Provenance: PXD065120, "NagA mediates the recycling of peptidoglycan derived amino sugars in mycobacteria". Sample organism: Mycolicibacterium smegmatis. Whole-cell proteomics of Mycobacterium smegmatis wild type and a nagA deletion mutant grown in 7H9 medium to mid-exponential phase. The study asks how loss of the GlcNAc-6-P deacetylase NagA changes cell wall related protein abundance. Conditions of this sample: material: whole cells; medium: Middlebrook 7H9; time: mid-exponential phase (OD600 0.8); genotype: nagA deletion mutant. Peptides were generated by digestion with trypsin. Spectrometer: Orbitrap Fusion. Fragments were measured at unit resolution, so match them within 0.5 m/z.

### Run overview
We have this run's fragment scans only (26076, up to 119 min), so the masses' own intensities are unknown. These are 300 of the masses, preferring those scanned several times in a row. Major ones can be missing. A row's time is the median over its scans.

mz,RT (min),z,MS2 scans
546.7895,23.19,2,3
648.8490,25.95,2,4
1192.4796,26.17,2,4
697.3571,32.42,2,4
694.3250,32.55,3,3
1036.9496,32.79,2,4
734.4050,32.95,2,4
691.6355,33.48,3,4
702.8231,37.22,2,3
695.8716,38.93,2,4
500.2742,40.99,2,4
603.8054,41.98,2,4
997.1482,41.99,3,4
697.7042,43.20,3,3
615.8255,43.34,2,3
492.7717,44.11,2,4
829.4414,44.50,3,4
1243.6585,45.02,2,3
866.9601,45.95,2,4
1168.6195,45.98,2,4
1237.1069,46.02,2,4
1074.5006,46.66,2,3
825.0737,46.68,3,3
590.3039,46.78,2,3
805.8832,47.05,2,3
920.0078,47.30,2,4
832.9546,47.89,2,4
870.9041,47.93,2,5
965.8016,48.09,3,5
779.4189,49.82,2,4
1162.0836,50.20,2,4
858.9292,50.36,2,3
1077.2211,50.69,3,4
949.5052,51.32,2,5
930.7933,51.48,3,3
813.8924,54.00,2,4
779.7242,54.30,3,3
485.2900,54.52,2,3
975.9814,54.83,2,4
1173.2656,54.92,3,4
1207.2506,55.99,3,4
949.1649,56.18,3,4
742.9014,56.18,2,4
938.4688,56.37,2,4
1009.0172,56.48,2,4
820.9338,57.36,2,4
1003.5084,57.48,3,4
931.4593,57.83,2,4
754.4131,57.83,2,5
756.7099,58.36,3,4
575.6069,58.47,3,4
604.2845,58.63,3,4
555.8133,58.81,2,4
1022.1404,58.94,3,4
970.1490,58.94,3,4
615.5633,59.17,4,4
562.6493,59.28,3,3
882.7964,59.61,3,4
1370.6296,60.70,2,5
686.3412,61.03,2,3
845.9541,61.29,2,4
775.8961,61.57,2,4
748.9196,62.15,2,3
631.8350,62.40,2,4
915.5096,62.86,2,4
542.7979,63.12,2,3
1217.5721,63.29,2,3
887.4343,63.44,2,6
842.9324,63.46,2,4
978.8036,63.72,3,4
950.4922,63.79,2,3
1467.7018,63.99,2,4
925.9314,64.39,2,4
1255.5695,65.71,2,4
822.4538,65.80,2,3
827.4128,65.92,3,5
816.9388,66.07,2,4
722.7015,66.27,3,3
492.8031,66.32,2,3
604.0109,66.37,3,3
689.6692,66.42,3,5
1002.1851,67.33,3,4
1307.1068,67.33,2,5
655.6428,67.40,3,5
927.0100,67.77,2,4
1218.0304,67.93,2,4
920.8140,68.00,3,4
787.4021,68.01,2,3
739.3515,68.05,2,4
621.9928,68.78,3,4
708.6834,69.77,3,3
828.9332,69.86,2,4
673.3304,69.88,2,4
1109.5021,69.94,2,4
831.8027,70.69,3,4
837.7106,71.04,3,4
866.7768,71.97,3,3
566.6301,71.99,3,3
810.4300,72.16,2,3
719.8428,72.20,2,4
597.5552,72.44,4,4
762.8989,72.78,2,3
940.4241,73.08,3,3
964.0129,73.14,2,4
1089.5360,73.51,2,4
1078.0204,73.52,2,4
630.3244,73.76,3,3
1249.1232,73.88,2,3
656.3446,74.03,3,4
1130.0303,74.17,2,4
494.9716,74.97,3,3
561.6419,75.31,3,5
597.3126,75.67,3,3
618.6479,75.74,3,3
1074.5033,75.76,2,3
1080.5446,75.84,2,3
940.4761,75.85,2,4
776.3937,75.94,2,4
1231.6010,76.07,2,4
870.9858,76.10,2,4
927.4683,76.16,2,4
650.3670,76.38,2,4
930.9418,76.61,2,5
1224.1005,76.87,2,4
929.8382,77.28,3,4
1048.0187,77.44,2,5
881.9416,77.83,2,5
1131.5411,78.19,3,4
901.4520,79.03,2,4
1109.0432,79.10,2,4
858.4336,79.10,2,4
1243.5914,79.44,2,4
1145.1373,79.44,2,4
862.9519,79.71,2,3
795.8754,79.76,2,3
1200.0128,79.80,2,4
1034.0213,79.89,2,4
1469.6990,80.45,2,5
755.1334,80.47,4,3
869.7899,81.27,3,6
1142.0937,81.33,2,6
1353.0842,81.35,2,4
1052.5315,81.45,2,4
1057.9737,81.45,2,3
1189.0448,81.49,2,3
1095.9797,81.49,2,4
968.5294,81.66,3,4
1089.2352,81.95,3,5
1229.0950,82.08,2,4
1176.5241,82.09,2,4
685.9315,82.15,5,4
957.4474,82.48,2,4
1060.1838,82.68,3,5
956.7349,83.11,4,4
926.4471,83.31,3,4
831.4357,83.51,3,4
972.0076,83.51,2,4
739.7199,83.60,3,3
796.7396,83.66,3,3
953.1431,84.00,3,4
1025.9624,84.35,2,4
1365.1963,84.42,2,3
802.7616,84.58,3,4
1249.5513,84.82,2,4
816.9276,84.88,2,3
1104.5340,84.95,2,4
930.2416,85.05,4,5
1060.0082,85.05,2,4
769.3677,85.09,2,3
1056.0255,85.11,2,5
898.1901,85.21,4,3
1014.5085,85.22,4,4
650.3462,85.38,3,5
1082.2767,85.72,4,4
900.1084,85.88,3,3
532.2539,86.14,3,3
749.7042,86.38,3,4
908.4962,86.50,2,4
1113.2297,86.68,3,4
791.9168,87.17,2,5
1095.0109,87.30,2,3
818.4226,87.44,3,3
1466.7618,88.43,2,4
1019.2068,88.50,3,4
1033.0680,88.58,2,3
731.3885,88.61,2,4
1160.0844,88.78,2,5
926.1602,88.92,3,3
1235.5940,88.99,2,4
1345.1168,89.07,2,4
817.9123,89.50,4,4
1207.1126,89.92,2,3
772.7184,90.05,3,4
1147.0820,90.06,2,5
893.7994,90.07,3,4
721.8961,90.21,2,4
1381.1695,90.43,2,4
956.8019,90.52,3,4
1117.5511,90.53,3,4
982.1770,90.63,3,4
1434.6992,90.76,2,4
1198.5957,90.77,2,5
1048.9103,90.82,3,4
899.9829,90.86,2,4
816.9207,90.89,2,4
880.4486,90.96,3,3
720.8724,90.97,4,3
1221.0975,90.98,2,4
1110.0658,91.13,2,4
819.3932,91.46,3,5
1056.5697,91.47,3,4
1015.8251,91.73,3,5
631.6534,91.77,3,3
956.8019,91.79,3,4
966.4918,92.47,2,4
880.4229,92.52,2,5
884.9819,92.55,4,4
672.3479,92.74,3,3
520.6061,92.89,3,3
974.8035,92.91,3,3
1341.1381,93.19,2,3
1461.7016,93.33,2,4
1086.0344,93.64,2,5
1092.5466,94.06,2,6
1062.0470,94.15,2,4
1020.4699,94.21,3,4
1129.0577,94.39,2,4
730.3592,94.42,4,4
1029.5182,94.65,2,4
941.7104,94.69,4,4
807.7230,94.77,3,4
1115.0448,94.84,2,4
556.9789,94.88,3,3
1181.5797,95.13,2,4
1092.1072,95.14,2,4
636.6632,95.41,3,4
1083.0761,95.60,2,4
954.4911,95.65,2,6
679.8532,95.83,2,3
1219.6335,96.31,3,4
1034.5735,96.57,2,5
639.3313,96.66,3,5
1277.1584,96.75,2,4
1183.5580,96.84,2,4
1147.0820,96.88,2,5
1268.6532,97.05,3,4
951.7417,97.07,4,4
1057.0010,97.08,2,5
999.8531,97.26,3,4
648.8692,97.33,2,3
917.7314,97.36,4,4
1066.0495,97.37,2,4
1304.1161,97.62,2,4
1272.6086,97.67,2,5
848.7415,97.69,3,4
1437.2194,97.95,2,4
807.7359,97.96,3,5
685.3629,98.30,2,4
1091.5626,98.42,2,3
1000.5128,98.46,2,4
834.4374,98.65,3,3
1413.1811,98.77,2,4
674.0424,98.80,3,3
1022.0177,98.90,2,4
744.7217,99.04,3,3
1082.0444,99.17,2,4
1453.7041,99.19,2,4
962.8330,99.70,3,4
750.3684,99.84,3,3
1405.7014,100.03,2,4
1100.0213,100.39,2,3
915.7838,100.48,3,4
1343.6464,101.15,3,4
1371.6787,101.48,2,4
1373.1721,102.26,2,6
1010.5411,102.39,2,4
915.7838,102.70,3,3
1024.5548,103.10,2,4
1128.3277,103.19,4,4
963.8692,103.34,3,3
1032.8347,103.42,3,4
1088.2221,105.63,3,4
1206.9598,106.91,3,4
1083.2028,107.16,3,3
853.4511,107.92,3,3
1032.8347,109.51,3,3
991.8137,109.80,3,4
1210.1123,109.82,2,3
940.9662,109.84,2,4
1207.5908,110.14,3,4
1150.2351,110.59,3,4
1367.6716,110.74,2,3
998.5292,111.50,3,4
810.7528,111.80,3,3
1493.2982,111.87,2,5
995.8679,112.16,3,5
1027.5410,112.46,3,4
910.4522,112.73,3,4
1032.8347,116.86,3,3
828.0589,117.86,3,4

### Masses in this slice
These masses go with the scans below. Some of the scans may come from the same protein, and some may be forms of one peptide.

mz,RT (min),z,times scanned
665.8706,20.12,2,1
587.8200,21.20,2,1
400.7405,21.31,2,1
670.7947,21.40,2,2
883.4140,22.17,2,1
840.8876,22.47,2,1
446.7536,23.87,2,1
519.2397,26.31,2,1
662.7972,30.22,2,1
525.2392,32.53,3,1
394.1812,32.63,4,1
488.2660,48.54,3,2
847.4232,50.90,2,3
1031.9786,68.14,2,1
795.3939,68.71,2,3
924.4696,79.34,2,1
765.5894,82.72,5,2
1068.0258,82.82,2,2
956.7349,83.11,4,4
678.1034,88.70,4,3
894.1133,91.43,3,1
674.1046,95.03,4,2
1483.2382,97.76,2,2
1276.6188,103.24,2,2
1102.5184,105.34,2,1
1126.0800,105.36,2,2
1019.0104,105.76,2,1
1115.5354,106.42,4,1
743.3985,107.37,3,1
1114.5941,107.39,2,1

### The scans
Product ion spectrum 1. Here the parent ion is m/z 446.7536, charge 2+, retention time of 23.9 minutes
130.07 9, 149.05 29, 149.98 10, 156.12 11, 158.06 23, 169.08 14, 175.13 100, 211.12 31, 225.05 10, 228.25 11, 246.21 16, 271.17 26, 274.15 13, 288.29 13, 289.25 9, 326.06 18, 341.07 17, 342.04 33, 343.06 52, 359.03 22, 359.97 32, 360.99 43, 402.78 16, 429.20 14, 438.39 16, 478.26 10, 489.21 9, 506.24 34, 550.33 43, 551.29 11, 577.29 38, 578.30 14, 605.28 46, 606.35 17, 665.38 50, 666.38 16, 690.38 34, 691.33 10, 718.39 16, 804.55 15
Putative peptide: ARDYVLR
Confidence: very high
Peak labels: 175.13 y1, 343.06 b3, 665.38 y5, 605.28 b5, 550.33 y4, 506.24 b4, 359.97 b6++, 211.12 b2-NH3, 271.17 y2-NH3, 158.06 y1-NH3, 326.06 b3-NH3, 606.35 b5 M+1, 666.38 y5 M+1, 718.39 b6, 288.29 y2, 551.29 y4 M+1, 228.25 b2, 478.26 a4, 489.21 b4-NH3

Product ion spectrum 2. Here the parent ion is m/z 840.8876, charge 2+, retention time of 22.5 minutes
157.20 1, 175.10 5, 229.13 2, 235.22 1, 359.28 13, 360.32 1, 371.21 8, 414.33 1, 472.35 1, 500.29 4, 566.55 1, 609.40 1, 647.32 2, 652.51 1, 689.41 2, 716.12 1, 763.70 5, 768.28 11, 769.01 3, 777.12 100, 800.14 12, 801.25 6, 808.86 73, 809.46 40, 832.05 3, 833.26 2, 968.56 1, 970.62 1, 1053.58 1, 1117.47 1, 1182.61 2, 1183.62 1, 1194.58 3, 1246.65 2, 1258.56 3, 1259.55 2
Putative peptide: RVDEM[Oxidation]PM[Oxidation]TQSDIAR
Confidence: high
Peak labels: 359.28 y3, 371.21 b3, 175.10 y1, 500.29 b4, 832.05 precursor-H2O++, 647.32 b5, 689.41 y6, 360.32 y3 M+1

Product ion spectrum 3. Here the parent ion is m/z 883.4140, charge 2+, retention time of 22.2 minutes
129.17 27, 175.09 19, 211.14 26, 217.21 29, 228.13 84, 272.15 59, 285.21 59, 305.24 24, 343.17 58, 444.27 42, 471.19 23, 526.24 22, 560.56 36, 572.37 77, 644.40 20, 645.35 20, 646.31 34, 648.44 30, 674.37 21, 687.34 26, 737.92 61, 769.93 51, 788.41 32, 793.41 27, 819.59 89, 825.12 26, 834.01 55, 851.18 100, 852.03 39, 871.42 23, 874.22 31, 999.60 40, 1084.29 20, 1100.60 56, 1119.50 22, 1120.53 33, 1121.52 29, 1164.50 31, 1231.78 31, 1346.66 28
Putative peptide: VQGADMTQM[Oxidation]TDKTAPR
Confidence: high
Runners-up: VQGADM[Oxidation]TQMTDKTAPR, very low
Peak labels, assuming the first: 228.13 b2, 572.37 y5, 272.15 y2, 285.21 b3, 343.17 y3, 834.01 y15++, 769.93 y14++, 444.27 y4, 788.41 y7, 1164.50 y10, 874.22 precursor-H2O++, 648.44 y11++, 211.14 b2-NH3, 687.34 y6, 825.12 y15-H2O++, 471.19 b5, 175.09 y1

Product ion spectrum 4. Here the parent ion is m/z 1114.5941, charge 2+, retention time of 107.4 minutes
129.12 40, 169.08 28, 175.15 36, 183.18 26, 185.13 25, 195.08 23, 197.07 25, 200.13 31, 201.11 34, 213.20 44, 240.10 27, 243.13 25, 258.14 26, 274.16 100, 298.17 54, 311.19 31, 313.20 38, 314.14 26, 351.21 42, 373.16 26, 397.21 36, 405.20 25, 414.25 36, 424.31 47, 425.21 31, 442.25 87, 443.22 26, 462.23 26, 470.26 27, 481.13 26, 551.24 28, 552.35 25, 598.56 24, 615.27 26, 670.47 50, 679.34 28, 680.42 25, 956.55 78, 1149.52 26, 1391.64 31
Putative peptide: KALEPAEVLENLLEQAEGFK
Confidence: high
Peak labels: 442.25 b4, 424.31 b4-H2O, 351.21 y3, 129.12 y1-H2O, 313.20 b3, 414.25 a4, 200.13 b2, 551.24 y5, 679.34 y6, 443.22 b4 M+1, 462.23 y4-H2O, 183.18 b2-NH3

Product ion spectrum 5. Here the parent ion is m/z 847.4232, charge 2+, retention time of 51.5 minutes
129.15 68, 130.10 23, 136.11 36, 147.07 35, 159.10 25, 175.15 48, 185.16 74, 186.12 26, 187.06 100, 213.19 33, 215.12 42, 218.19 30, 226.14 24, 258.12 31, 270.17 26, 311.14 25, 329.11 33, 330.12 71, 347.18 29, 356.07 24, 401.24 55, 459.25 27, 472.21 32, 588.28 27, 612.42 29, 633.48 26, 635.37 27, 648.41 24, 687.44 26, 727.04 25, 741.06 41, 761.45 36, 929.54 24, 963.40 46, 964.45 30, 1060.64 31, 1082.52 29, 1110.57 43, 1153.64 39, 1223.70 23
Putative peptide: VLGADKFSDLDADTAR
Confidence: very high
Peak labels: 185.16 a2, 175.15 y1, 963.40 y9, 1110.57 y10, 761.45 y7, 213.19 b2, 964.45 y9 M+1, 347.18 y3, 270.17 b3, 648.41 y6

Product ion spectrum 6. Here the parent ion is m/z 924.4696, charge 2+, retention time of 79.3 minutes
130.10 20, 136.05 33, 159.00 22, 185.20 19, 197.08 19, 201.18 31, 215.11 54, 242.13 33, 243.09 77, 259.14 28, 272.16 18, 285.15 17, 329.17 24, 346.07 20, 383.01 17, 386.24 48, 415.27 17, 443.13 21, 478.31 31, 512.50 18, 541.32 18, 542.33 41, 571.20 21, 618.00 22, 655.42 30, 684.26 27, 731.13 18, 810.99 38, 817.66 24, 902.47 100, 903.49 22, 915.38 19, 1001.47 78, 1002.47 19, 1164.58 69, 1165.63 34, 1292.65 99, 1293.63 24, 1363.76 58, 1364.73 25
Putative peptide: LEELAGAYVSC[Carbamidomethyl]IGVGPGR
Confidence: very high
Peak labels: 902.47 y9, 1292.65 y13, 1001.47 y10, 243.09 b2, 1164.58 y11, 1363.76 y14, 215.11 a2, 386.24 y4, 542.33 y6, 1165.63 y11 M+1, 136.05 immonium Y, 655.42 y7, 684.26 b7, 1364.73 y14 M+1, 329.17 y3, 1293.63 y13 M+1, 903.49 y9 M+1, 1002.47 y10 M+1, 915.38 precursor-H2O++

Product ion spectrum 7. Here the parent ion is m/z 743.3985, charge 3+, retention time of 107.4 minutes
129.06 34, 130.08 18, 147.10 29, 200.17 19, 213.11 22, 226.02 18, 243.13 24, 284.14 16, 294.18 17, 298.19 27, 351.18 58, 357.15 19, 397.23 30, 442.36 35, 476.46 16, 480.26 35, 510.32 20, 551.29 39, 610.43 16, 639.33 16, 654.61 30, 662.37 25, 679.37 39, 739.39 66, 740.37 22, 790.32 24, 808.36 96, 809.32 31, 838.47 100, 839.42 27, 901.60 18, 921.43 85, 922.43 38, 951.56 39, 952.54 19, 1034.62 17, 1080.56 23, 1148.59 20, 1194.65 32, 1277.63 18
The same neutral mass as scan 4, in a different charge state and at about the same time. Shared peaks include that scan's b2, b4, y3, y5 and y6.
Putative peptide: KALEPAEVLENLLEQAEGFK
Confidence: very high
Peak labels: 838.47 b8, 808.36 y7, 921.43 y8, 739.39 b7, 351.18 y3, 679.37 y6, 551.29 y5, 951.56 b9, 922.43 y8 M+1, 480.26 y4, 442.36 b4, 129.06 y1-H2O, 1194.65 b11, 809.32 y7 M+1, 654.61 b12++, 147.10 y1, 662.37 y6-NH3, 790.32 y7-H2O, 1080.56 b10, 740.37 b7 M+1, 1148.59 y10, 952.54 b9 M+1, 200.17 b2, 1277.63 y11, 1034.62 y9, 294.18 y2, 476.46 b9++, 610.43 b6, 639.33 y11++

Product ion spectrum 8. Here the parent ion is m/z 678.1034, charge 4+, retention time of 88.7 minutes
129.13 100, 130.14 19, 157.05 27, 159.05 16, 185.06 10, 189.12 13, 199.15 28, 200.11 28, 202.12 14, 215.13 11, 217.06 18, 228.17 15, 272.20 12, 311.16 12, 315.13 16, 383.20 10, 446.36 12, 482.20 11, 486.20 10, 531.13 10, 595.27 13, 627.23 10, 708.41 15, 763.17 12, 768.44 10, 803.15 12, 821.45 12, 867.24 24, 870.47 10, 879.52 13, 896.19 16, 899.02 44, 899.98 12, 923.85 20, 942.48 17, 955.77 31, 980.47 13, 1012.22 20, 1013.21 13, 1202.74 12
Putative peptide: GVDTSNLLISADAHLLM[Oxidation]PYHVAIDK
Confidence: high
Peak labels: 129.13 a2 or y1-H2O, 899.02 y16++, 955.77 y17++, 157.05 b2, 1012.22 y18++, 942.48 y8, 446.36 y4, 272.20 b3, 1202.74 y10

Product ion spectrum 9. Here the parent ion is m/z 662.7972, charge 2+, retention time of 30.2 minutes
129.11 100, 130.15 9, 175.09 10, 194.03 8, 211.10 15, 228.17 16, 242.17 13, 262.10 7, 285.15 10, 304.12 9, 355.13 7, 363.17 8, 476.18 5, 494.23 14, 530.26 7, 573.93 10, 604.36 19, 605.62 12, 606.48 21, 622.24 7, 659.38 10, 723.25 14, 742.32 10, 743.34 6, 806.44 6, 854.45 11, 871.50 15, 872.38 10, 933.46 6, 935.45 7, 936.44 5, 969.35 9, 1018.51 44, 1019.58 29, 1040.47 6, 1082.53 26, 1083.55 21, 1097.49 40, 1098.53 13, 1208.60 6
Compared with scan 3, this peptide measures about 441.23 Da lighter. Recurring here: that scan's b2 and b3. Shifted by that mass: that scan's y10 to 723.25 (y6 here).
Putative peptide: VQGADMTQMTDK
Confidence: very high
Peak labels: 129.11 y1-H2O, 1097.49 y10, 604.36 y5-H2O or y11-H2O++, 228.17 b2, 211.10 b2-NH3, 723.25 y6, 494.23 y4, 1098.53 y10 M+1, 854.45 y7, 285.15 b3, 969.35 y8, 363.17 y3, 622.24 y5, 262.10 y2, 1040.47 y9, 1208.60 y11-NH3

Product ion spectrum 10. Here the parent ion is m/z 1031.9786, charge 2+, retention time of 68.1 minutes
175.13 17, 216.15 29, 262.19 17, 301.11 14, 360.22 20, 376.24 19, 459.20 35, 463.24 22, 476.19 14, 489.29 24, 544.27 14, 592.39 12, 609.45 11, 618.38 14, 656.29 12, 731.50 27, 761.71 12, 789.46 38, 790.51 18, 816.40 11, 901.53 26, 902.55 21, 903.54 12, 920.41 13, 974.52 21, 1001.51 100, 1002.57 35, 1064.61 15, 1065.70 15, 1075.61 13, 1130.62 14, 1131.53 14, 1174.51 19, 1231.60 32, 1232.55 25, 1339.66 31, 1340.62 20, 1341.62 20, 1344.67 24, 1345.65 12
Putative peptide: GWGATM[Oxidation]VLTEPDAGSDVGAGR
Confidence: very high
Peak labels: 1001.51 y11, 789.46 y9, 459.20 y5, 1002.57 y11 M+1, 1231.60 y13, 216.15 a2, 901.53 y19-H2O++, 1232.55 y13 M+1, 1344.67 y14, 360.22 y4, 790.51 y9 M+1, 175.13 y1, 301.11 b3, 1130.62 y12, 1345.65 b13

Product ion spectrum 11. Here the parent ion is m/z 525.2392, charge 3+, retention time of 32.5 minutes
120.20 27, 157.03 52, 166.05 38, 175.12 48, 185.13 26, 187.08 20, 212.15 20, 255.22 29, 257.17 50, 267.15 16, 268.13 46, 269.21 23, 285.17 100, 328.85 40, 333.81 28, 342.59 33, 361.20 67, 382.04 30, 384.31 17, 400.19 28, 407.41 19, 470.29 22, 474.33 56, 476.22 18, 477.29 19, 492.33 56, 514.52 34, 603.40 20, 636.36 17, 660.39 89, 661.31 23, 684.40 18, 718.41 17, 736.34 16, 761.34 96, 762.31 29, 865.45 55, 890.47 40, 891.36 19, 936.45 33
Putative peptide: FHFDHETGEIGER
Confidence: very high
Peak labels: 285.17 b2, 761.34 y7, 660.39 y6, 361.20 y3, 474.33 y4, 257.17 a2, 175.12 y1, 890.47 y8, 514.52 y9++, 342.59 b5++, 762.31 y7 M+1, 120.20 immonium F, 661.31 y6 M+1, 603.40 y5, 477.29 b8-H2O++, 407.41 b6++, 891.36 y8 M+1, 476.22 y12+++, 684.40 b5, 267.15 b2-H2O

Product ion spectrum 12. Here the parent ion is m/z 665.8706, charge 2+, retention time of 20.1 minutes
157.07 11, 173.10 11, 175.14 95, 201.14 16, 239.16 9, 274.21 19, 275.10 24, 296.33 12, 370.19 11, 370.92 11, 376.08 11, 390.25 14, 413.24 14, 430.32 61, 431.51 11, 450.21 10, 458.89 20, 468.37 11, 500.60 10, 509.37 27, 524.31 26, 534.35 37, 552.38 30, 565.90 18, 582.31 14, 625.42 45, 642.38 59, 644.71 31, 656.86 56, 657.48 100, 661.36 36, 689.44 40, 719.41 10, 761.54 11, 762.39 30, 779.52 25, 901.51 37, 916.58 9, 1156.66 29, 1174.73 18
Putative peptide: VTITHHPDVRR
Confidence: very high
Peak labels: 175.14 y1, 430.32 y3, 642.38 y5, 656.86 precursor-H2O++, 625.42 y5-NH3, 689.44 b6, 534.35 b5-H2O, 901.51 b8, 552.38 b5, 762.39 y6-NH3, 1156.66 b10, 509.37 y8++, 524.31 a5, 779.52 y6, 458.89 y7++, 565.90 y9++, 201.14 b2, 390.25 y6++, 413.24 y3-NH3, 296.33 b3-H2O, 431.51 y3 M+1, 157.07 y1-H2O, 173.10 a2, 761.54 y6-H2O, 916.58 y7

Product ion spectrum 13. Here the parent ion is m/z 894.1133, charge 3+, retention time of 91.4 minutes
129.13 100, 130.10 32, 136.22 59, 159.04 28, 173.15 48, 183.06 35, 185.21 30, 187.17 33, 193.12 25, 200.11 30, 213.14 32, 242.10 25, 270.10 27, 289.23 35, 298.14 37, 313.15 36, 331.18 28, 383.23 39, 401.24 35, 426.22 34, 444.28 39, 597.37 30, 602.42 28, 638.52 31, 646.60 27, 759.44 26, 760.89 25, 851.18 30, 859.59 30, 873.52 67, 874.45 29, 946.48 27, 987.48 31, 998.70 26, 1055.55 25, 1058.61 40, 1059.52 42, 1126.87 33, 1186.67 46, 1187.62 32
Putative peptide: DSKIDSLYEGTTAIQAQDFFFRK
Confidence: high
Peak labels: 129.13 y1-H2O, 136.22 immonium Y, 1186.67 y9, 1058.61 y8, 444.28 b4, 313.15 b3-H2O, 1187.62 y9 M+1, 987.48 y7, 859.59 y6, 597.37 y4, 185.21 b2-H2O, 331.18 b3, 759.44 b7

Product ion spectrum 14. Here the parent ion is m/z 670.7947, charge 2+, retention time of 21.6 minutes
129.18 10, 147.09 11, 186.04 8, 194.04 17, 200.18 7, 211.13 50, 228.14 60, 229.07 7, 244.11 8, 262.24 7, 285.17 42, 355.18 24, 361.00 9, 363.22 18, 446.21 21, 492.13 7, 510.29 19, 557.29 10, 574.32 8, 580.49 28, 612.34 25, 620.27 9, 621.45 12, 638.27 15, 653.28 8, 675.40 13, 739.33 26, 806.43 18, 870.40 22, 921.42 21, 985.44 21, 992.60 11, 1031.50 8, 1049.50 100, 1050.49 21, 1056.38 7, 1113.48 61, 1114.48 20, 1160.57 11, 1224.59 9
Against scan 9, the neutral mass is about 16.00 Da heavier. Shared peaks include that scan's b2, b3, y2 and y3. Shifted by that mass: that scan's y4 to 510.29, y5 to 638.27, y6 to 739.33, y7 to 870.40, y8 to 985.44.
Putative peptide: VQGADMTQM[Oxidation]TDK
Confidence: very high
Peak labels: 1113.48 y10, 228.14 b2, 211.13 b2-NH3, 285.17 b3, 739.33 y6, 612.34 y11-H2O++, 870.40 y7, 985.44 y8, 1114.48 y10 M+1, 510.29 y4, 363.22 y3, 638.27 y5, 621.45 y11++, 147.09 y1, 129.18 y1-H2O, 557.29 y10++, 1224.59 y11-NH3, 620.27 y5-H2O, 574.32 a6, 244.11 y2-H2O, 262.24 y2, 200.18 a2, 1056.38 y9, 492.13 y4-H2O

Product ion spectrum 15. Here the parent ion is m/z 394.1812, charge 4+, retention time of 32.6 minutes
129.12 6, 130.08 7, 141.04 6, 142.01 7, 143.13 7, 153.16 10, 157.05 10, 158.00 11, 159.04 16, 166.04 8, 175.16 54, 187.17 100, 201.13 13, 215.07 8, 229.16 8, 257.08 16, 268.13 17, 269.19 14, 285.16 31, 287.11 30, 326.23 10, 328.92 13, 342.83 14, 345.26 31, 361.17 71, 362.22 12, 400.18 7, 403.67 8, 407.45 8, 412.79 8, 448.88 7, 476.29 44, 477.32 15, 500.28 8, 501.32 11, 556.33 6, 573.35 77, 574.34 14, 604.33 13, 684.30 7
Same neutral mass as scan 11, at another charge and at about the same time. Recurring here: scan 11's b2, b5, b5++, b6++, y1, y3 and y12+++.
Putative peptide: FHFDHETGEIGER
Confidence: very high
Peak labels: 361.17 y3, 175.16 y1, 476.29 y12+++, 285.16 b2, 287.11 y2-NH3, 257.08 a2, 342.83 b5++, 362.22 y3 M+1, 157.05 y1-H2O, 407.45 b6++, 448.88 b7-H2O++, 684.30 b5

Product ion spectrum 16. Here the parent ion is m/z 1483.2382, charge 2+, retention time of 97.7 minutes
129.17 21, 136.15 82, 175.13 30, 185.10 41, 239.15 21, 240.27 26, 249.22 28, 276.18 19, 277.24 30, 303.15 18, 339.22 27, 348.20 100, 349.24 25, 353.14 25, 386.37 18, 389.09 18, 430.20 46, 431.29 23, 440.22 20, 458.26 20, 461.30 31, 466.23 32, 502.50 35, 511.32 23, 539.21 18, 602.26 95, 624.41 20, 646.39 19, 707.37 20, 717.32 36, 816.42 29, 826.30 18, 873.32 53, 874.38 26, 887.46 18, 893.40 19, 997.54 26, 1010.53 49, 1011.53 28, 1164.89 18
Putative peptide: AIYLYTATFQDAEVAQAVHGVDGDLAAR
Confidence: high
Peak labels: 348.20 b3, 602.26 y6, 136.15 immonium Y, 873.32 y9, 1010.53 y10, 430.20 y4, 185.10 b2, 717.32 y7, 461.30 b4, 175.13 y1, 816.42 y8, 1011.53 y10 M+1, 874.38 y9 M+1, 707.37 b6-H2O, 624.41 b5

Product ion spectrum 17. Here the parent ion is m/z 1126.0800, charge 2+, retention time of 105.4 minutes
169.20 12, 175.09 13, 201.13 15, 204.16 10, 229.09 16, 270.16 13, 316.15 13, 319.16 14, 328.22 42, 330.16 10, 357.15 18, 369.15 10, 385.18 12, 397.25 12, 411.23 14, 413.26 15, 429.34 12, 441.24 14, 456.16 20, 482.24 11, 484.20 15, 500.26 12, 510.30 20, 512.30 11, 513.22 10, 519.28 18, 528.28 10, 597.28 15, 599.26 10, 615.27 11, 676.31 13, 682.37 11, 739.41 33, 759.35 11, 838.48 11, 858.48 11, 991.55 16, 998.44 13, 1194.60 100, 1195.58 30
Putative peptide: LDVLSSLETVPVC[Carbamidomethyl]VGYTVDGK
Confidence: very high
Peak labels: 1194.60 y11, 328.22 b3, 739.41 y7, 1195.58 y11 M+1, 510.30 b5-H2O, 519.28 y5, 229.09 b2, 201.13 a2, 597.28 b6-H2O, 413.26 a4, 441.24 b4, 319.16 y3, 998.44 y9, 500.26 a5, 838.48 y8, 615.27 b6, 682.37 y6, 204.16 y2, 528.28 b5

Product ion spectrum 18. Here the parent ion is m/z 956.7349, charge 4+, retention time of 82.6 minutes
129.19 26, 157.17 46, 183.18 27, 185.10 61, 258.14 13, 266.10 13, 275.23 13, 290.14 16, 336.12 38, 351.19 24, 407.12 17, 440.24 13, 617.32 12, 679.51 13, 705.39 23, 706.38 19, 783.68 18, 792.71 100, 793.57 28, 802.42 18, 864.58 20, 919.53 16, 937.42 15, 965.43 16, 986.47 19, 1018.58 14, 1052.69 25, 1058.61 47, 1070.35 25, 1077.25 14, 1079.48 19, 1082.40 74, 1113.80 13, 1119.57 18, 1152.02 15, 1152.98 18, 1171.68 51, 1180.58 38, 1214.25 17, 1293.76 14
Putative peptide: LAEGPIAESFVEGDRNPPVFDPETHTVTLPEGFKK
Confidence: high
Peak labels: 792.71 y14++, 185.10 b2, 1058.61 y28+++, 157.17 a2, 129.19 y1-H2O or y2-H2O++, 1070.35 y19++, 705.39 y6, 986.47 y26+++, 1119.57 y10, 1214.25 y33+++, 919.53 y8, 937.42 y25+++, 1152.02 y31+++, 1018.58 y9, 275.23 y2, 679.51 y12++, 440.24 a5, 258.14 y2-NH3

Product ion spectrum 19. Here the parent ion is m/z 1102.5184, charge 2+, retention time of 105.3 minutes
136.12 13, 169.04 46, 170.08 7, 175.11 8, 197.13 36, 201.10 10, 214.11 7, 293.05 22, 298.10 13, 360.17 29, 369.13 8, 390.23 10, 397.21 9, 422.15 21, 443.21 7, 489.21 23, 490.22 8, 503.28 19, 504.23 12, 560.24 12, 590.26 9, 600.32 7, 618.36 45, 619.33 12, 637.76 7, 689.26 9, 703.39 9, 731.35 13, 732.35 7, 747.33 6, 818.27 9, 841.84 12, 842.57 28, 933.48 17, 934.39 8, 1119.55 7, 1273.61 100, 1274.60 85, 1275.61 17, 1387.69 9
Putative peptide: AEPVYEELPGWWEDISGAR
Confidence: very high
Peak labels: 1273.61 y11, 1274.60 y11 M+1, 618.36 y6, 503.28 y5, 933.48 y8, 136.12 immonium Y, 298.10 b3, 619.33 y6 M+1, 560.24 b5, 390.23 y4, 201.10 b2, 397.21 b4, 689.26 b6, 818.27 b7, 369.13 a4, 934.39 y8 M+1, 175.11 y1, 1119.55 y9, 637.76 y11++, 600.32 y6-H2O, 747.33 y7

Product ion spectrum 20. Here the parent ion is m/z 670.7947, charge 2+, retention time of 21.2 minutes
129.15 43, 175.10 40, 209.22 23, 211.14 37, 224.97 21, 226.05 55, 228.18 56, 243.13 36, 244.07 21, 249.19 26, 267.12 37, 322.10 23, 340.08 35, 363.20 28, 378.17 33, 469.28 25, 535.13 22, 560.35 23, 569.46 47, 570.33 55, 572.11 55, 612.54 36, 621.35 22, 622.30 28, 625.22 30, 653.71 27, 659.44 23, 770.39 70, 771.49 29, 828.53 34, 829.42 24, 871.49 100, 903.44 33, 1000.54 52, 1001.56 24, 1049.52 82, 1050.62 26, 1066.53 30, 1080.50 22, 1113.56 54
The same precursor as scan 14 and at about the same time. A modification may sit on another residue here, which would move the fragments between the two sites. Recurring here: scan 14's b2, y3, y10 and y11++.
Putative peptide: VQGADM[Oxidation]TQMTDK
Confidence: high
Peak labels: 228.18 b2, 1113.56 y10, 129.15 y1-H2O, 211.14 b2-NH3, 267.12 b3-H2O, 622.30 y5, 363.20 y3, 621.35 y11++

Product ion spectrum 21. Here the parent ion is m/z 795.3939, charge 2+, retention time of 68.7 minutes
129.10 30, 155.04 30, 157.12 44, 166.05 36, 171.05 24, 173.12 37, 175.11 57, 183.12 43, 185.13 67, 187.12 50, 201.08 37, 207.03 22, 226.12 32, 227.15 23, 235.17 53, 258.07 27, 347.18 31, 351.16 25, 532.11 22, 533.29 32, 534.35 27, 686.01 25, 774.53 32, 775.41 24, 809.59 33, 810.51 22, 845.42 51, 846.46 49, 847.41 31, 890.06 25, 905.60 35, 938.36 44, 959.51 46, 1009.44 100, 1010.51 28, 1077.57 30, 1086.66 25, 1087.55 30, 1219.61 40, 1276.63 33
Putative peptide: LAEGPIAESFVEGDR
Confidence: very high
Peak labels: 1009.44 y9, 185.13 b2, 175.11 y1, 157.12 a2 or y1-H2O, 938.36 y8, 1219.61 y11, 1276.63 y12, 347.18 y3, 1010.51 y9 M+1, 1086.66 a11

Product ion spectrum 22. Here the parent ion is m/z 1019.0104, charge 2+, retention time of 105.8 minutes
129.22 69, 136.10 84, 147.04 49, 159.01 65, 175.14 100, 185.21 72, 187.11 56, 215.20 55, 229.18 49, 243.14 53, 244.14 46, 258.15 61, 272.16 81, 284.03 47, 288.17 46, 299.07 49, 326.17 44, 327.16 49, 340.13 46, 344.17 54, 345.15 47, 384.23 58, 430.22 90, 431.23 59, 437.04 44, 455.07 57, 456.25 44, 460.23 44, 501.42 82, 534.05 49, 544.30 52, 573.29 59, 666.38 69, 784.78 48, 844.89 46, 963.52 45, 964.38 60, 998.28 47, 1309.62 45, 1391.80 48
Putative peptide: GGQTGADAADETFTTLAGLLK
Confidence: high
Peak labels: 430.22 y4, 501.42 y5, 384.23 b5-NH3, 215.20 a3, 344.17 b4, 243.14 b3, 327.16 b4-NH3, 147.04 y1, 963.52 y9, 326.17 b4-H2O

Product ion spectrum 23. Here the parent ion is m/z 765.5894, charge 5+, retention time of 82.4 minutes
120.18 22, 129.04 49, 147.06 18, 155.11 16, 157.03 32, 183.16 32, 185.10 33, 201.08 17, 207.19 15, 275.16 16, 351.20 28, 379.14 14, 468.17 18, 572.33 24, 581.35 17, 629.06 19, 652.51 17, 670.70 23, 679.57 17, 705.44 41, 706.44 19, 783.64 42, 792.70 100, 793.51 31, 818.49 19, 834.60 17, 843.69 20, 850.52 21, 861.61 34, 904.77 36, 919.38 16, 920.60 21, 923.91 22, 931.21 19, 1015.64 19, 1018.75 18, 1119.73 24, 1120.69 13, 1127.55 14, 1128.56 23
The same neutral mass as scan 18, in a different charge state and at about the same time. The peaks in common include scan 18's b2, y2, y6, y9, y10, y12++ and y14++.
Putative peptide: LAEGPIAESFVEGDRNPPVFDPETHTVTLPEGFKK
Confidence: very high
Peak labels: 792.70 y14++, 705.44 y6, 185.10 b2, 157.03 a2, 1119.73 y10, 120.18 immonium F, 843.69 b16++, 1015.64 b10, 818.49 y7, 629.06 y11++, 706.44 y6 M+1, 468.17 b5, 147.06 y1, 1018.75 y9, 581.35 b6, 679.57 y12++, 652.51 b7, 275.16 y2, 1127.55 y20++, 1120.69 y10 M+1

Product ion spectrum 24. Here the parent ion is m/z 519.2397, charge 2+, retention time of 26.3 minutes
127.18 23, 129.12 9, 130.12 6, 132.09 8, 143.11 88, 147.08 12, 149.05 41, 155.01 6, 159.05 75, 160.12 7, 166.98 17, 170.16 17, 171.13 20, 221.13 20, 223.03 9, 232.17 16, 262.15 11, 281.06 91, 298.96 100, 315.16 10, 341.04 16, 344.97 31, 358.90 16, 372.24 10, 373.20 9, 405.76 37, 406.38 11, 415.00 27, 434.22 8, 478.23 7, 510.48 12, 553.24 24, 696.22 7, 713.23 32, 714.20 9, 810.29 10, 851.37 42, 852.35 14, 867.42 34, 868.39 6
Putative peptide: GIGPC[Carbamidomethyl]YQDK
Confidence: very high
Peak labels: 143.11 a2, 405.76 y6++, 867.42 y7, 713.23 y5, 553.24 y4, 171.13 b2, 147.08 y1, 510.48 precursor-H2O++, 262.15 y2, 810.29 y6, 372.24 y3-H2O, 714.20 y5 M+1, 129.12 y1-H2O, 434.22 y7++, 696.22 y5-NH3, 868.39 y7 M+1

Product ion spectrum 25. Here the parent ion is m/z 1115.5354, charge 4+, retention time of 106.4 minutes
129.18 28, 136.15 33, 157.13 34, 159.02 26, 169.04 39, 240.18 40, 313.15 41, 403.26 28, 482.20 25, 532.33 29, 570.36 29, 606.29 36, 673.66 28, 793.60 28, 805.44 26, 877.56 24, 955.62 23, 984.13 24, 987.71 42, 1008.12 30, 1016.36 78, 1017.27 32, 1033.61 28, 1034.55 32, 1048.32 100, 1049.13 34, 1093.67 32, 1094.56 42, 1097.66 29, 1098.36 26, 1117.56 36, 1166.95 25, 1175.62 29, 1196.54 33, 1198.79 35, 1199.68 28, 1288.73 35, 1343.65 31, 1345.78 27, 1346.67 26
Putative peptide: ALQWALIEHILGANPAAYMYAMGPGM[Oxidation]SEIFYNNGTDEQKK
Confidence: low
Runners-up: ALQWALIEHILGANPAAYMYAM[Oxidation]GPGMSEIFYNNGTDEQKK, very low; ALQWALIEHILGANPAAYM[Oxidation]YAMGPGMSEIFYNNGTDEQKK, very low
Peak labels, assuming the first: 987.71 y17++, 313.15 b3, 1288.73 b11, 1198.79 y21++, 157.13 a2, 1196.54 y10, 136.15 immonium Y, 1034.55 a9, 1343.65 y11, 1175.62 b10, 532.33 y4, 570.36 b5, 793.60 y13++ or y21-H2O+++, 129.18 y1-H2O or y2-H2O++, 1033.61 y9, 673.66 b12++, 403.26 y3, 1345.78 b12, 159.02 immonium W, 1346.67 b12 M+1, 805.44 y7, 482.20 b4-NH3

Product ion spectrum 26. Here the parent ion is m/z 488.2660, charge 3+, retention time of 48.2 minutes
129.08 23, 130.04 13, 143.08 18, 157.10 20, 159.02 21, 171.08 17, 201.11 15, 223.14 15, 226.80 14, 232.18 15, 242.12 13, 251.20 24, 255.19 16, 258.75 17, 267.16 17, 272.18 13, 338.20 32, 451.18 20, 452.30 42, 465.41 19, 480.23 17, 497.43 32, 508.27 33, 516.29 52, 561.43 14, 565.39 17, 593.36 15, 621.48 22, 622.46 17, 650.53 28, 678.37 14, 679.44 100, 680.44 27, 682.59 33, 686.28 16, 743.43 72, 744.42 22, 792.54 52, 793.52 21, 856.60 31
Putative peptide: VGLAEHLGGIPM[Oxidation]PR
Confidence: very high
Peak labels: 743.43 y7, 516.29 y4, 452.30 b5-H2O, 682.59 y13++, 497.43 y9++, 856.60 y8, 129.08 a2, 744.42 y7 M+1, 157.10 b2, 465.41 b10-H2O++, 258.75 y4++, 686.28 y6, 255.19 y2-NH3, 272.18 y2, 242.12 a3

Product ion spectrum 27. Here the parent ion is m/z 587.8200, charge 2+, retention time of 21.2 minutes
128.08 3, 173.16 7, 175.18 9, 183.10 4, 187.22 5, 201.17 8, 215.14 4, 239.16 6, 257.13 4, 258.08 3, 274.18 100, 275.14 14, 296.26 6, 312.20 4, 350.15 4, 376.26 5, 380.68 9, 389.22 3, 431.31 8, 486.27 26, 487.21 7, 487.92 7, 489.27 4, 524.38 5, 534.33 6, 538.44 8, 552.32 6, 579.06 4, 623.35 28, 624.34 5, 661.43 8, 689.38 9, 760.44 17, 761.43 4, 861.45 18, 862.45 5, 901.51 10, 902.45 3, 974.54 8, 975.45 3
Against scan 12, this peptide measures about 156.10 Da lighter. The peaks in common include that scan's b2, b5, b6, b8 and y1. Moved by the same mass, divided by the ion's charge: scan 12's y3 to 274.18 (y2 here), y5 to 486.27 (y4 here), y6 to 623.35 (y5 here), y6++ to 312.20 (y5++ here), y7 to 760.44 (y6 here).
Putative peptide: VTITHHPDVR
Confidence: very high
Peak labels: 274.18 y2, 623.35 y5, 486.27 y4, 861.45 y7, 760.44 y6, 901.51 b8, 175.18 y1, 689.38 b6, 380.68 y6++, 661.43 a6, 431.31 y7++, 538.44 y9++, 201.17 b2, 974.54 y8, 173.16 a2, 487.21 y4 M+1, 487.92 y8++, 552.32 b5, 534.33 b5-H2O, 296.26 b3-H2O, 624.34 y5 M+1, 524.38 a5, 862.45 y7 M+1, 761.43 y6 M+1, 312.20 y5++, 183.10 b2-H2O, 257.13 y2-NH3, 902.45 b8 M+1, 389.22 y3, 975.45 y8 M+1

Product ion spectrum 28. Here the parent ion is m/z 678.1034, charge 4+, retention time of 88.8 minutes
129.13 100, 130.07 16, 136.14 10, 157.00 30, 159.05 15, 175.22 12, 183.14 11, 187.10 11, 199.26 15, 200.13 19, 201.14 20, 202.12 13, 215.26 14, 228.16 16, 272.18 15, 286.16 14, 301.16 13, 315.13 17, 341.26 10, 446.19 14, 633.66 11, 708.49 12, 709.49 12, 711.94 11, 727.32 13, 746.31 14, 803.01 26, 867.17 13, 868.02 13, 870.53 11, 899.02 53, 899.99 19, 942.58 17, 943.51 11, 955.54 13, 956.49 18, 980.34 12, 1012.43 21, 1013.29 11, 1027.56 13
The same precursor as scan 8 and at about the same time. Shared peaks include that scan's b2, b3, y4, y8, y16++, y17++ and y18++.
Putative peptide: GVDTSNLLISADAHLLM[Oxidation]PYHVAIDK
Confidence: high
Peak labels: 129.13 a2 or y1-H2O, 899.02 y16++, 157.00 b2, 1012.43 y18++, 942.58 y8, 272.18 b3, 446.19 y4, 727.32 y12++, 955.54 y17++, 943.51 y8 M+1, 136.14 immonium Y

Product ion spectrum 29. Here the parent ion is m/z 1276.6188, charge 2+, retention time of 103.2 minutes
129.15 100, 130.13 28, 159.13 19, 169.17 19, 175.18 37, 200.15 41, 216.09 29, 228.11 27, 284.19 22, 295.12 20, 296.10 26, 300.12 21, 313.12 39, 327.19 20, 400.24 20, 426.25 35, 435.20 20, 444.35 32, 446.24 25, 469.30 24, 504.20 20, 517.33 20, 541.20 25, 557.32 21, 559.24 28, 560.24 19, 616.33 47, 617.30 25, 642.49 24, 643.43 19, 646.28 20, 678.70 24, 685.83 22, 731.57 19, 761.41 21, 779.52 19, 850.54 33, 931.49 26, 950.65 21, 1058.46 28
Relative to scan 13, the neutral mass is about 128.10 Da lighter. The peaks in common include scan 13's b4. Shifted by that mass: that scan's y4 to 469.30 (y3 here), y9 to 1058.46 (y8 here).
Putative peptide: DSKIDSLYEGTTAIQAQDFFFR
Confidence: high
Peak labels: 616.33 y4, 313.12 b3-H2O, 175.18 y1, 426.25 b4-H2O, 444.35 b4, 559.24 b5, 1058.46 y8, 617.30 y4 M+1, 541.20 b5-H2O, 469.30 y3, 646.28 b6

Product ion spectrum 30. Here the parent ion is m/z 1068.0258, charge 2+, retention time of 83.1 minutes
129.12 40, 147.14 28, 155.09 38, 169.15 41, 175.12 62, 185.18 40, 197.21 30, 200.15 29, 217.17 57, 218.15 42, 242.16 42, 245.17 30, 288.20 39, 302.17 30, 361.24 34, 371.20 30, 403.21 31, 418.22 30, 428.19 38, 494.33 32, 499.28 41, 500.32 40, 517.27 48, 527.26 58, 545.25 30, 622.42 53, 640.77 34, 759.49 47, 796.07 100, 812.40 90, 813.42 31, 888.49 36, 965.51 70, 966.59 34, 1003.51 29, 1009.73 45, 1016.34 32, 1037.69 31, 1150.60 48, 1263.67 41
Putative peptide: VGSGPFPTELFDEHGAYLAK
Confidence: very high
Peak labels: 796.07 y14++, 527.26 b6-H2O, 622.42 y6, 1150.60 y10, 517.27 a6, 759.49 y7, 1263.67 y11, 129.12 a2, 888.49 y8, 494.33 y4, 545.25 b6, 371.20 y7-H2O++, 1003.51 y9, 200.15 y2-H2O, 147.14 y1

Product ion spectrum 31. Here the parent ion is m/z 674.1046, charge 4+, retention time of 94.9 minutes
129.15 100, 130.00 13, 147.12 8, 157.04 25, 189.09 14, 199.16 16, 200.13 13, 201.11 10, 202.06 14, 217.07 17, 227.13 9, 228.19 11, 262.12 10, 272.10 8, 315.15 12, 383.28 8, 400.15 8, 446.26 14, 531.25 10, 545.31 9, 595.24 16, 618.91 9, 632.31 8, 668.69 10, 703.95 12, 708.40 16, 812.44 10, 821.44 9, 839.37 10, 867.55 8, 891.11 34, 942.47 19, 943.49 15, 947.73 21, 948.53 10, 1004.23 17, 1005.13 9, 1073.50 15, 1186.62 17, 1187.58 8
Against scan 8, the neutral mass is about 16.00 Da lighter. Recurring here: scan 8's b2, b3, y4 and y8. Moved by the same mass, divided by the ion's charge: that scan's y16++ to 891.11, y17++ to 947.73, y18++ to 1004.23.
Putative peptide: GVDTSNLLISADAHLLMPYHVAIDK
Confidence: very high
Peak labels: 129.15 a2 or y1-H2O, 891.11 y16++, 157.04 b2, 947.73 y17++, 942.47 y8, 1004.23 y18++, 1186.62 y10 or b12, 1073.50 y9, 446.26 y4, 262.12 y2, 545.31 y5, 867.55 b17-H2O++, 272.10 b3, 632.31 y17+++, 147.12 y1

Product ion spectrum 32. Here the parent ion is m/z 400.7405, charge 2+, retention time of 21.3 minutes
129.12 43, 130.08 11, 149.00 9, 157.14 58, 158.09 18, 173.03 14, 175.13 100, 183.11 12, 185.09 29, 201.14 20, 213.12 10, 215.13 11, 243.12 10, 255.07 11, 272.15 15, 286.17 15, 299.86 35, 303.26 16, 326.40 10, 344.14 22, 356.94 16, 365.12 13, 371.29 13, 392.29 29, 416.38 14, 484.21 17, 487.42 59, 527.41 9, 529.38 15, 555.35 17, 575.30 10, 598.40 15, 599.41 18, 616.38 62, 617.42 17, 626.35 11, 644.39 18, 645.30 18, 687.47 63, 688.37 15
Putative peptide: RDVLAAR
Confidence: very high
Peak labels: 175.13 y1, 157.14 y1-H2O, 129.12 a1, 644.39 y6, 555.35 b5, 484.21 b4, 529.38 y5, 598.40 a6, 272.15 b2, 371.29 b3, 626.35 b6, 255.07 b2-NH3

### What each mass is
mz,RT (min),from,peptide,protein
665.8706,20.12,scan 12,VTITHHPDVRR,fadE5
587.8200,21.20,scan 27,VTITHHPDVR,fadE5
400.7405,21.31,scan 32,RDVLAAR,purA
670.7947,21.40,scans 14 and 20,VQGADMTQM[Oxidation]TDK,fadE5
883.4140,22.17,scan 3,VQGADMTQM[Oxidation]TDKTAPR (site uncertain),fadE5
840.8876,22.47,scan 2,RVDEM[Oxidation]PM[Oxidation]TQSDIAR,purA
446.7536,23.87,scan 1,ARDYVLR,purA
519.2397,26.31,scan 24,GIGPC[Carbamidomethyl]YQDK,purA
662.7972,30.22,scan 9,VQGADMTQMTDK,fadE5
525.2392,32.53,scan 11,FHFDHETGEIGER,fadE5
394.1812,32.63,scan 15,FHFDHETGEIGER,fadE5
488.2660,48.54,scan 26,VGLAEHLGGIPM[Oxidation]PR,fadE5
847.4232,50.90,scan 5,VLGADKFSDLDADTAR,fadE5
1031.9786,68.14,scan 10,GWGATM[Oxidation]VLTEPDAGSDVGAGR,fadE5
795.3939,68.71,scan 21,LAEGPIAESFVEGDR,fadE5
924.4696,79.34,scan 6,LEELAGAYVSC[Carbamidomethyl]IGVGPGR,purA
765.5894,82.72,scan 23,LAEGPIAESFVEGDRNPPVFDPETHTVTLPEGFKK,fadE5
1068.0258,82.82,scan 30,VGSGPFPTELFDEHGAYLAK,purA
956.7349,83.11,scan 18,LAEGPIAESFVEGDRNPPVFDPETHTVTLPEGFKK,fadE5
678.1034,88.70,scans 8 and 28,GVDTSNLLISADAHLLM[Oxidation]PYHVAIDK,purA
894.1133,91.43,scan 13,DSKIDSLYEGTTAIQAQDFFFRK,fadE5
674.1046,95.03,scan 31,GVDTSNLLISADAHLLMPYHVAIDK,purA
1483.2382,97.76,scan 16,AIYLYTATFQDAEVAQAVHGVDGDLAAR,fadE5
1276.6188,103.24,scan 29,DSKIDSLYEGTTAIQAQDFFFR,fadE5
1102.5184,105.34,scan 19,AEPVYEELPGWWEDISGAR,purA
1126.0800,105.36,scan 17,LDVLSSLETVPVC[Carbamidomethyl]VGYTVDGK,purA
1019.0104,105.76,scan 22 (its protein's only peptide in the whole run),GGQTGADAADETFTTLAGLLK,Nitroreductase family protein (A0R5N9) (rests on one peptide)
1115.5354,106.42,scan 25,ALQWALIEHILGANPAAYMYAMGPGM[Oxidation]SEIFYNNGTDEQKK (site uncertain),fadE5
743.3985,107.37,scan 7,KALEPAEVLENLLEQAEGFK,purA
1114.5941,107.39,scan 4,KALEPAEVLENLLEQAEGFK,purA

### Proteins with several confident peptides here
- Scans 1, 2, 4, 6, 7, 8, 17, 19, 24, 28, 30, 31 and 32: 10 peptides of Adenylosuccinate synthetase (purA, A0QQH7). These scans cover residues 91-115, 132-140, 179-198, 273-292, 332-385, 394-418 and 425-431 of its 431 residues.
- Scans 3, 5, 9, 10, 11, 12, 13, 14, 15, 16, 18, 20, 21, 23, 25, 26, 27 and 29: 14 peptides of Broad-specificity linear acyl-CoA dehydrogenase FadE5 (fadE5, Q3L887). These scans cover residues 24-39, 48-82, 95-148, 157-177, 235-247, 327-353, 367-394 and 439-461 of its 611 residues.